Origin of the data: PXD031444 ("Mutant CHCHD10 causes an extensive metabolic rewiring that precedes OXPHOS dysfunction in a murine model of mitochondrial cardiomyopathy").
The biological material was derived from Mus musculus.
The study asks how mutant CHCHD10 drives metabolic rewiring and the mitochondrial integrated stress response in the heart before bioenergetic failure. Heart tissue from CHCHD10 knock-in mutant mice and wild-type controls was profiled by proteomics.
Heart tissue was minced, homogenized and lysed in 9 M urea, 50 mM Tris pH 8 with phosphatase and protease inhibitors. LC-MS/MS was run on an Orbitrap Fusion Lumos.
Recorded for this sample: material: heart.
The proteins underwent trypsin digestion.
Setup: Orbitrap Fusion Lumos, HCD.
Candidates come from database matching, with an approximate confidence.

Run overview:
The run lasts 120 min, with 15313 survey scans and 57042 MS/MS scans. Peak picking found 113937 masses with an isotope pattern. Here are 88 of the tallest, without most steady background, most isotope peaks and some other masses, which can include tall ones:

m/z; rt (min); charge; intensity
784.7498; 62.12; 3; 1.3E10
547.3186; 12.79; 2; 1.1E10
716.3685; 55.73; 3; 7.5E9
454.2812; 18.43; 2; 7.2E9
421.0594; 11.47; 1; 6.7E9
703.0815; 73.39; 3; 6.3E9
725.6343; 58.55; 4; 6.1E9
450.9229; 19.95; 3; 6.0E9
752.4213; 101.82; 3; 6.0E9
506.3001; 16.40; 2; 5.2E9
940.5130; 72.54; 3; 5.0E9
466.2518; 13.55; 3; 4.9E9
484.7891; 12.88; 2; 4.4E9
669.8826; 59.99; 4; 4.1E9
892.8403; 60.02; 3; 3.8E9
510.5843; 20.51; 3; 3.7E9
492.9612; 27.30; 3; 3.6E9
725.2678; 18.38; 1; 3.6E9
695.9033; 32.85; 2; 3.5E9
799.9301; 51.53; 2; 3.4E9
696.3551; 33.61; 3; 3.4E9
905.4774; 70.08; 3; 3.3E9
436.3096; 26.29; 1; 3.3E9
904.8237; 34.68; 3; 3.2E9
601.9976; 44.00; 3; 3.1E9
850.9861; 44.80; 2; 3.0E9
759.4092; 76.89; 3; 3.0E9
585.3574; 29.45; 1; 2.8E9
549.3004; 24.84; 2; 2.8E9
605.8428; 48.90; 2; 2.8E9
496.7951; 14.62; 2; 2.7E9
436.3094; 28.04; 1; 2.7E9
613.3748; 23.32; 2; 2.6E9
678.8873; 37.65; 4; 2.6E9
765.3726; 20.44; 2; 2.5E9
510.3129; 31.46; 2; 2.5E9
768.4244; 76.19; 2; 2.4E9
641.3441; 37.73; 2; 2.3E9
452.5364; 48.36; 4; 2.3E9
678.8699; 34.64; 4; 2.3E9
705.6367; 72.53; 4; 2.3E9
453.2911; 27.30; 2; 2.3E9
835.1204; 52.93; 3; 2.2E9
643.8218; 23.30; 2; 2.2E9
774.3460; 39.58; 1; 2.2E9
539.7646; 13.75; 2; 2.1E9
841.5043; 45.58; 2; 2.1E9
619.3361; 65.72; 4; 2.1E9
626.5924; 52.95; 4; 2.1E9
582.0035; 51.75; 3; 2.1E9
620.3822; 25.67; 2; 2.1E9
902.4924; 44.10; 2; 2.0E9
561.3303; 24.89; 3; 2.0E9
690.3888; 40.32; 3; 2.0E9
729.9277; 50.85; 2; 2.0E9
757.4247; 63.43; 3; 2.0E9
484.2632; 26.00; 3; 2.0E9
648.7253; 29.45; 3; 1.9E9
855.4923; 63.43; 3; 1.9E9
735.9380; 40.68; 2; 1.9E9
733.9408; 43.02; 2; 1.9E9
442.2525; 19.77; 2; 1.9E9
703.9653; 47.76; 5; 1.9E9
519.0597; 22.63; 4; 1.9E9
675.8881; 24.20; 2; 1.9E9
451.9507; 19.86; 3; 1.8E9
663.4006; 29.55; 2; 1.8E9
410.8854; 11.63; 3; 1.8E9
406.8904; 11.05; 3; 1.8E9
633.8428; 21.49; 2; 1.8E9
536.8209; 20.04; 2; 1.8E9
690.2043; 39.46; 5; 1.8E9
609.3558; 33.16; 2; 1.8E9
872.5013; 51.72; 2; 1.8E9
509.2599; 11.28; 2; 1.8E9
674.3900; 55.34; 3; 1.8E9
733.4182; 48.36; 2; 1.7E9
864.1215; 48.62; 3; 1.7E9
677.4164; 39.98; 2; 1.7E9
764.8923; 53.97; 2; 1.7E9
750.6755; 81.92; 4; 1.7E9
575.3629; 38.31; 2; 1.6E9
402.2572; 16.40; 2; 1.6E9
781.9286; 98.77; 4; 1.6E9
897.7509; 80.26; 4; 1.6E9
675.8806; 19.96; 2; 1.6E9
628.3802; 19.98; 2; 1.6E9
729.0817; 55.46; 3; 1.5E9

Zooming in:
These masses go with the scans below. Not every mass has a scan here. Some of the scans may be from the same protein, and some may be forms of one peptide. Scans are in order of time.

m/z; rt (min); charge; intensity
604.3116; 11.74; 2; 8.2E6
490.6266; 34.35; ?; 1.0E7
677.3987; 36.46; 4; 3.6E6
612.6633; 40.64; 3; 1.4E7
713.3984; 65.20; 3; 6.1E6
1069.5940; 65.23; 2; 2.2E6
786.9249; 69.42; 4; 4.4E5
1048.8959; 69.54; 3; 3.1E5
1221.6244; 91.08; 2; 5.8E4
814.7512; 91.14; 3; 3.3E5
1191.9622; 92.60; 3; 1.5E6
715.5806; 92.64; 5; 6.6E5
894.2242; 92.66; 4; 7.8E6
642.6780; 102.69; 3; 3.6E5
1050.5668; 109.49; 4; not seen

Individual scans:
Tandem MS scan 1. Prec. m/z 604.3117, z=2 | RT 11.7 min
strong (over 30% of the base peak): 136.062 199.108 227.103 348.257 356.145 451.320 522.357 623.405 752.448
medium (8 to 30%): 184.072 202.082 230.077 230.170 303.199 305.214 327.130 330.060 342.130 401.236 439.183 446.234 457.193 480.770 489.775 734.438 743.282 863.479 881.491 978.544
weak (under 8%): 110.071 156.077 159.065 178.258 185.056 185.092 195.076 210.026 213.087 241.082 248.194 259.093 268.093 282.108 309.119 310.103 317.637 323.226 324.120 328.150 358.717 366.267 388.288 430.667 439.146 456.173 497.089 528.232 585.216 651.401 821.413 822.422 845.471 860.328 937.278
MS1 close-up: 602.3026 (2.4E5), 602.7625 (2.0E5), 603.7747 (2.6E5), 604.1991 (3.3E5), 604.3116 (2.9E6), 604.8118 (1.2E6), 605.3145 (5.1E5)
Peptide: NDPEETAK(tmtpro)
Reliability: 99%
From: Major vault protein (Mvp, Q9EQK5)
Ions assigned:
y1: 451.320
y2: 522.357
y3: 623.405
y4: 752.448
y5: 881.491
y6: 978.544
y6²⁺: 489.775
b2: 230.077
b3: 327.130
b4: 456.173
b5: 585.216
y4-H2O: 734.438
y5-H2O: 863.479
y6-H2O²⁺: 480.770
b3-H2O: 309.119
b3-NH3: 310.103
b4-NH3: 439.146
a2: 202.082
int(DP-CO): 185.092
int(PE-CO): 199.108
int(DP): 213.087
int(PE): 227.103
int(EE-H2O): 241.082
int(EE): 259.093
int(DPE-H2O): 324.120
int(DPE): 342.130
int(PEE): 356.145
int(PEET): 457.193
int(PEETA): 528.232
whole tag: 305.214

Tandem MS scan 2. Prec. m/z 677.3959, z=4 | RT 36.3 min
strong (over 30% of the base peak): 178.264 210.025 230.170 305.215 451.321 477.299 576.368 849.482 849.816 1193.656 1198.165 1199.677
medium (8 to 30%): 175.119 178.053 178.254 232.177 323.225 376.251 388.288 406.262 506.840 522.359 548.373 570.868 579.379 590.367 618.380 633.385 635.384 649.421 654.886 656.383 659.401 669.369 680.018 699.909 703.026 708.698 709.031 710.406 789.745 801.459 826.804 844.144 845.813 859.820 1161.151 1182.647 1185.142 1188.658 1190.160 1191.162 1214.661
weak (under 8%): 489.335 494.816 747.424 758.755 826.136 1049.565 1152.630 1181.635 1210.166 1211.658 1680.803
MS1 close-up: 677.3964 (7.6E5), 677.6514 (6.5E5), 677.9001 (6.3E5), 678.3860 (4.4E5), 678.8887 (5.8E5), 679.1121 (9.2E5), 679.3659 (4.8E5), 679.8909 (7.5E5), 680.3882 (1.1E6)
Peptide: (tmtpro)-ALEK(tmtpro)EEEEEK(tmtpro)QK(tmtpro)
Reliability: 90%
From: Pre-mRNA-processing factor 40 homolog A (Prpf40a, Q9R1C7)
Ions assigned:
y1: 451.321
y2: 579.379
y4²⁺: 570.868
y5²⁺: 635.384
y6²⁺: 699.909
b1: 376.251
b2: 489.335
b3: 618.380
b5²⁺: 590.367
b6²⁺: 654.886
b7-H2O²⁺: 710.406
whole tag: 305.215

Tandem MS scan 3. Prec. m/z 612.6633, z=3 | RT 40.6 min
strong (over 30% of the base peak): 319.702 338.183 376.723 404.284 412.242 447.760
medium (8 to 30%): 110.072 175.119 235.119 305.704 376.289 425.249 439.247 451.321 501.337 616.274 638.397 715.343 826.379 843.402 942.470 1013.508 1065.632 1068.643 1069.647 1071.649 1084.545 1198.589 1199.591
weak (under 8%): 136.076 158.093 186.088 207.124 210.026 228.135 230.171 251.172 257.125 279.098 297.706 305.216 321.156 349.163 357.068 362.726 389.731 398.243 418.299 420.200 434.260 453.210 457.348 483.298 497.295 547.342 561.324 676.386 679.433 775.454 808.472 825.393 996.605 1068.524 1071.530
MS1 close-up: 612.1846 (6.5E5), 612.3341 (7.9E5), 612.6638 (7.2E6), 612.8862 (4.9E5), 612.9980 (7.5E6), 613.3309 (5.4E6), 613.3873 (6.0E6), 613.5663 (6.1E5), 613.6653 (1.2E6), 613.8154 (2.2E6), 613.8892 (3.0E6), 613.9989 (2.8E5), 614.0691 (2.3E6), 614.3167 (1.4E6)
Peptide: (tmtpro)-VPHNAAVQVYDYR
Reliability: 99%
From: Major vault protein (Mvp, Q9EQK5)
Ions assigned:
y1: 175.119
y2: 338.183
y3: 453.210
y4: 616.274
y5: 715.343
y6: 843.402
y7: 942.470
y8: 1013.508
y9: 1084.545
y10: 1198.589
b1: 404.284
b2: 501.337
b3: 638.397
b3²⁺: 319.702
b4²⁺: 376.723
b5²⁺: 412.242
b6²⁺: 447.760
b7²⁺: 497.295
b8²⁺: 561.324
y1-NH3: 158.093
y2-NH3: 321.156
y6-H2O: 825.393
y6-NH3: 826.379
b6-NH3²⁺: 439.247
a1: 376.289
int(NA): 186.088
int(PH-CO): 207.124
int(VQ): 228.135
int(PH): 235.119
int(NAA): 257.125
int(YD): 279.098
int(PHN): 349.163
int(AVQV): 398.243
int(PHNA): 420.200
immonium H: 110.072
immonium Y: 136.076
whole tag: 305.216
y10+i: 1199.591

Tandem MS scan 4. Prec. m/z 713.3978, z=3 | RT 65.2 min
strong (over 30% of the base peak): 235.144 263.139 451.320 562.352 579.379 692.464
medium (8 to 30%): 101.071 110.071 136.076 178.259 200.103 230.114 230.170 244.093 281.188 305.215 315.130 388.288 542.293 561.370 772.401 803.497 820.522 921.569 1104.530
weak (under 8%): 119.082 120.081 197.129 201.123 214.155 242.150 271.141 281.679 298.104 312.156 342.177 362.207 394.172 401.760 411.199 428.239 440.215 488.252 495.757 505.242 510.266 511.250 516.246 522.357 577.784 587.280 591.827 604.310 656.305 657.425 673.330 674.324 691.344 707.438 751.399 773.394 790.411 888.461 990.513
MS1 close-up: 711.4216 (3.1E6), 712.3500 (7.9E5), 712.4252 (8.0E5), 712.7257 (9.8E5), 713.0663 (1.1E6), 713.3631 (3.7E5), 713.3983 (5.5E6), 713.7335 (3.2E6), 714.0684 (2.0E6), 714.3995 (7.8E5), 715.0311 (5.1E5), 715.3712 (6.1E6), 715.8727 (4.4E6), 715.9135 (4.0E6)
Peptide: VYVGNASVAQDITQLQK(tmtpro)
Reliability: 99%
From: Dual specificity protein phosphatase 3 (Dusp3, Q9D7X3)
Ions assigned:
y1: 451.320
y2: 579.379
y3: 692.464
y4: 820.522
y5: 921.569
b2: 263.139
b3: 362.207
b6: 604.310
b7: 691.344
b8: 790.411
b11: 1104.530
y2-H2O: 561.370
y2-NH3: 562.352
y2-NH3²⁺: 281.679
y4-NH3: 803.497
b5-NH3: 516.246
b6-NH3: 587.280
b7-H2O: 673.330
b8-H2O: 772.401
a2: 235.144
int(AQ): 200.103
int(QL-CO): 214.155
int(TQ): 230.114
int(QL): 242.150
int(QD): 244.093
int(VGN): 271.141
int(AQD): 315.130
int(VGNA): 342.177
immonium Q: 101.071
immonium Y: 136.076
whole tag: 305.215

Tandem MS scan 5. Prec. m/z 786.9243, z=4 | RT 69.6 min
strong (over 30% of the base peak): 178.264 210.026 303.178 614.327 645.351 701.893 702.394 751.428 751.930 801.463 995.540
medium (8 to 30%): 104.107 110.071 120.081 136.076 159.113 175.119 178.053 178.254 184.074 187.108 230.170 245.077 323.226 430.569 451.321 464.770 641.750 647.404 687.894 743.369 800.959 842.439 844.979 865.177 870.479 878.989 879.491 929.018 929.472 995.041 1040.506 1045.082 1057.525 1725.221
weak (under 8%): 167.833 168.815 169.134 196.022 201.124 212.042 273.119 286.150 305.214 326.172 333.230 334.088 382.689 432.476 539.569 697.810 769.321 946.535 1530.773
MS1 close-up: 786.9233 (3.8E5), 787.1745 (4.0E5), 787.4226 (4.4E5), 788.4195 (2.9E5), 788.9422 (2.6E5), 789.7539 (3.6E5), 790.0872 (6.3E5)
Peptide: (tmtpro)-DRAVFPQNGLVVSSVDVQSVEPVDQR
Reliability: 90%
From: Major vault protein (Mvp, Q9EQK5)
Ions assigned:
y1: 175.119
y2: 303.178
y5: 614.327
y6: 743.369
y7: 842.439
y8: 929.472
y9: 1057.525
b9²⁺: 645.351
b10²⁺: 701.893
b11²⁺: 751.428
b12²⁺: 800.959
b16²⁺: 995.041
y2-NH3: 286.150
y9-NH3: 1040.506
b14-H2O²⁺: 878.989
b15-NH3²⁺: 929.018
int(VEP): 326.172
immonium F: 120.081
whole tag: 305.214
b10²⁺+i: 702.394
b11²⁺+i: 751.930
b14-H2O²⁺+i: 879.491
b16²⁺+i: 995.540

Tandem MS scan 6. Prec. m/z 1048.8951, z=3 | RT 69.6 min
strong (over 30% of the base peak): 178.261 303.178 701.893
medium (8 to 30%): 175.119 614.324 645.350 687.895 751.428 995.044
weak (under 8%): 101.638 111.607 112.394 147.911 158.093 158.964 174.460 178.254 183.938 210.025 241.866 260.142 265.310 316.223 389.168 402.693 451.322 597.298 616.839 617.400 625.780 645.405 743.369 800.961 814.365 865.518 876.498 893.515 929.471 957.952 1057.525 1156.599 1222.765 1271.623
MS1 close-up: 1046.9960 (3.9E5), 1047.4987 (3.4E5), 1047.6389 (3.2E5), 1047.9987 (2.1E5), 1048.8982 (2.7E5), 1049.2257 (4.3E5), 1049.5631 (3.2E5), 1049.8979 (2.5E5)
Same neutral mass as scan 5, at another charge and at about the same time. Recurring here: scan 5's b12²⁺, b16²⁺, y1, y2, y5, y6, y8 and y9.
Peptide: (tmtpro)-DRAVFPQNGLVVSSVDVQSVEPVDQR
Reliability: 99%
From: Major vault protein (Mvp, Q9EQK5)
Ions assigned:
y1: 175.119
y2: 303.178
y5: 614.324
y6: 743.369
y8: 929.471
y9: 1057.525
y10: 1156.599
y11: 1271.623
b5: 893.515
b8²⁺: 616.839
b9²⁺: 645.350
b10²⁺: 701.893
b11²⁺: 751.428
b12²⁺: 800.961
b16²⁺: 995.044
y1-NH3: 158.093
y5-NH3: 597.298
b5-NH3: 876.498
a5: 865.518
int(SSVD): 389.168

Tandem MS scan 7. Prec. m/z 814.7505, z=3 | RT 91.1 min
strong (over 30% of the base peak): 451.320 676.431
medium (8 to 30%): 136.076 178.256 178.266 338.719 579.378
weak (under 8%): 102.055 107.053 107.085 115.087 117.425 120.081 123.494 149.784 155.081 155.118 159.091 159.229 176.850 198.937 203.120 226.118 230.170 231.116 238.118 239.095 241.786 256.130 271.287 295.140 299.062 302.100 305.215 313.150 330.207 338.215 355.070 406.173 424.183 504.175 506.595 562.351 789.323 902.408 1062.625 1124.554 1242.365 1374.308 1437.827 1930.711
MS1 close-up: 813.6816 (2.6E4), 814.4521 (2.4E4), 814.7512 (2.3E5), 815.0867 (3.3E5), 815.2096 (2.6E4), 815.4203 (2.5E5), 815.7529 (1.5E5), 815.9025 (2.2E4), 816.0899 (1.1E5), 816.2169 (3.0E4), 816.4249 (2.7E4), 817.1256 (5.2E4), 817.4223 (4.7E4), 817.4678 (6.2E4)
Peptide: VMAGDEWLFEGPGTYIPQK(tmtpro)
Reliability: 90%
From: Major vault protein (Mvp, Q9EQK5)
Ions assigned:
y1: 451.320
y2: 579.378
y3: 676.431
y3²⁺: 338.719
b2: 231.116
b7: 789.323
b8: 902.408
y2-NH3: 562.351
y3-NH3²⁺: 330.207
a2: 203.120
int(GP): 155.081
int(PQ): 226.118
int(PGT-H2O): 238.118
int(PGT): 256.130
int(GDE): 302.100
int(GPGT): 313.150
immonium E: 102.055
immonium F: 120.081
immonium Y: 136.076
immonium W: 159.091
whole tag: 305.215

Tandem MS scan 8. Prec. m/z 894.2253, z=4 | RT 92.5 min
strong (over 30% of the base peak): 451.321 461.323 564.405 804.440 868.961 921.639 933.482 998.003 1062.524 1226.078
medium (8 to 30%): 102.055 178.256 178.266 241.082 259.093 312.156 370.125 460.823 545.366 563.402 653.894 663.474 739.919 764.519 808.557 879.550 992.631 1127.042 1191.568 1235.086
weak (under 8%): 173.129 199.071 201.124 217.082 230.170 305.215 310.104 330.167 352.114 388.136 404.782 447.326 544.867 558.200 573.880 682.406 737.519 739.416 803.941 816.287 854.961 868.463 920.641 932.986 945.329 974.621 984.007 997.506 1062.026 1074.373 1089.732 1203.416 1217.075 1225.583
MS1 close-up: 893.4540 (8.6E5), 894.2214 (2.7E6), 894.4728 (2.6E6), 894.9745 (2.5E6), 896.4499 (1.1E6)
Peptide: (tmtpro)-K(tmtpro)AIPAGC(cam)GDEEEEEEESILDTVLK(tmtpro)
Reliability: 99%
From: Complexin-2 (Cplx2, P84086)
Ions assigned:
y1: 451.321
y2: 564.405
y3: 663.474
y4: 764.519
y5: 879.550
y6: 992.631
y12²⁺: 854.961
y14²⁺: 984.007
b1: 737.519
b2: 808.557
b2²⁺: 404.782
b3: 921.639
b3²⁺: 461.323
b5: 1089.732
b5²⁺: 545.366
b6²⁺: 573.880
b7²⁺: 653.894
b8²⁺: 682.406
b9²⁺: 739.919
b10²⁺: 804.440
b11²⁺: 868.961
b12²⁺: 933.482
b13²⁺: 998.003
b14²⁺: 1062.524
b15²⁺: 1127.042
b16²⁺: 1191.568
b17²⁺: 1235.086
y6-H2O: 974.621
b17-H2O²⁺: 1226.078
int(SI-CO): 173.129
int(ES-H2O): 199.071
int(SI): 201.124
int(ES): 217.082
int(EE-H2O): 241.082
int(EE): 259.093
int(ESI-H2O): 312.156
int(ESI): 330.167
int(EEE-H2O): 370.125
int(EEE): 388.136
int(PAGC(cam)GD): 558.200
immonium E: 102.055
whole tag: 305.215

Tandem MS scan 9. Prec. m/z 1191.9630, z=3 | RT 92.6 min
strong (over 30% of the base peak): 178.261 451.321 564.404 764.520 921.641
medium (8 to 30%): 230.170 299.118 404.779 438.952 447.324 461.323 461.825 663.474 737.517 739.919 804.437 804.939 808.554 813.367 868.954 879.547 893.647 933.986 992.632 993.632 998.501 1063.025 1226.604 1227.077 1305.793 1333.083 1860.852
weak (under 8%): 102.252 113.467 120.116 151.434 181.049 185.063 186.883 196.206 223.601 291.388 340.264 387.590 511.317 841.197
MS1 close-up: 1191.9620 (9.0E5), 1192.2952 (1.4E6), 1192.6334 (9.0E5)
Same neutral mass as scan 8, at another charge and at about the same time. The peaks in common include scan 8's b10²⁺, b11²⁺, y1, y2, y3, y4, y5 and y6.
Peptide: (tmtpro)-K(tmtpro)AIPAGC(cam)GDEEEEEEESILDTVLK(tmtpro)
Reliability: 99%
From: Complexin-2 (Cplx2, P84086)
Ions assigned:
y1: 451.321
y2: 564.404
y3: 663.474
y4: 764.520
y5: 879.547
y6: 992.632
b1: 737.517
b2: 808.554
b2²⁺: 404.779
b3: 921.641
b3²⁺: 461.323
b9²⁺: 739.919
b10²⁺: 804.437
b11²⁺: 868.954
a3: 893.647
b10²⁺+i: 804.939

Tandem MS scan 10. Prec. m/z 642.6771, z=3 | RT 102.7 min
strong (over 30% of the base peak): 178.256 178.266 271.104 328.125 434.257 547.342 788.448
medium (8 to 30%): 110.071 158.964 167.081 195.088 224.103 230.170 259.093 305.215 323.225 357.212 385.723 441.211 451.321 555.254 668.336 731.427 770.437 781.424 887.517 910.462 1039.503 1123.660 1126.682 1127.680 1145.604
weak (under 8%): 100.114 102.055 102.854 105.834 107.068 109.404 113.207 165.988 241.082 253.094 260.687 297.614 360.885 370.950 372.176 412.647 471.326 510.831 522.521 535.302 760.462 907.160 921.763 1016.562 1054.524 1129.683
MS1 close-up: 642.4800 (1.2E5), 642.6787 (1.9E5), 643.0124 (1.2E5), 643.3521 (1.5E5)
Peptide: (tmtpro)-ELPSGVEELLNLGHD
Reliability: 99%
From: Major vault protein (Mvp, Q9EQK5)
Ions assigned:
y2: 271.104
y3: 328.125
y4: 441.211
y5: 555.254
y6: 668.336
y7: 781.424
y8: 910.462
y9: 1039.503
b1: 434.257
b2: 547.342
b4: 731.427
b5: 788.448
b6: 887.517
b7: 1016.562
b8: 1145.604
y2-H2O: 253.094
b5-H2O: 770.437
int(GH): 195.088
int(EE-H2O): 241.082
int(EE): 259.093
int(EEL): 372.176
immonium E: 102.055
immonium H: 110.071
whole tag: 305.215

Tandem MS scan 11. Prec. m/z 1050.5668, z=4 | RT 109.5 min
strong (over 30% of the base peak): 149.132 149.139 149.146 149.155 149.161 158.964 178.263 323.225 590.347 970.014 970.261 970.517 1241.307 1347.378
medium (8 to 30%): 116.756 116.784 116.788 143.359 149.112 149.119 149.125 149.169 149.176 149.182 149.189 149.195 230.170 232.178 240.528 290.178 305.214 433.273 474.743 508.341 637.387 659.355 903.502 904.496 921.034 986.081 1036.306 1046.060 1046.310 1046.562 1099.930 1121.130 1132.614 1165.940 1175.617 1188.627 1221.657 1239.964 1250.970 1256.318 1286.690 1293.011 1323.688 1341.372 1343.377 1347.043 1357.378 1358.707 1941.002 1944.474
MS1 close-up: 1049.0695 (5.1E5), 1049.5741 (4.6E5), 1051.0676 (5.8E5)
Peptide: unidentified

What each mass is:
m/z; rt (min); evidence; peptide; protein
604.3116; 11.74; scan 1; NDPEETAK(tmtpro); Mvp
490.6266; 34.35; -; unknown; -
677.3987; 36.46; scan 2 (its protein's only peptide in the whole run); (tmtpro)-ALEK(tmtpro)EEEEEK(tmtpro)QK(tmtpro); Prpf40a (rests on one peptide)
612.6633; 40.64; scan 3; (tmtpro)-VPHNAAVQVYDYR; Mvp
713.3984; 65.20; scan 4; VYVGNASVAQDITQLQK(tmtpro); Dusp3
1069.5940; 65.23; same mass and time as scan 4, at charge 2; VYVGNASVAQDITQLQK(tmtpro); Dusp3
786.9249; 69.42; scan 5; (tmtpro)-DRAVFPQNGLVVSSVDVQSVEPVDQR; Mvp
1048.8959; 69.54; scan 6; (tmtpro)-DRAVFPQNGLVVSSVDVQSVEPVDQR; Mvp
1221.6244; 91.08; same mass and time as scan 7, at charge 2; VMAGDEWLFEGPGTYIPQK(tmtpro); Mvp
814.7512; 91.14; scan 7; VMAGDEWLFEGPGTYIPQK(tmtpro); Mvp
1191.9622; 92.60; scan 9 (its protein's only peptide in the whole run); (tmtpro)-K(tmtpro)AIPAGC(cam)GDEEEEEEESILDTVLK(tmtpro); Cplx2 (rests on one peptide)
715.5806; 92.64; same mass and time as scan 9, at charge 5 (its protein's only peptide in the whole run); (tmtpro)-K(tmtpro)AIPAGC(cam)GDEEEEEEESILDTVLK(tmtpro); Cplx2 (rests on one peptide)
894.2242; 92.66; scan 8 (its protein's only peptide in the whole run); (tmtpro)-K(tmtpro)AIPAGC(cam)GDEEEEEEESILDTVLK(tmtpro); Cplx2 (rests on one peptide)
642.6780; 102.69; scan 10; (tmtpro)-ELPSGVEELLNLGHD; Mvp
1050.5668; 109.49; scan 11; unknown; -

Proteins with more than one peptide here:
- Scans 1, 3, 5, 6, 7 and 10: 5 peptides of Major vault protein (Mvp, Q9EQK5). These scans cover residues 137-155, 418-432, 462-474, 553-560 and 624-649 of its 861 residues.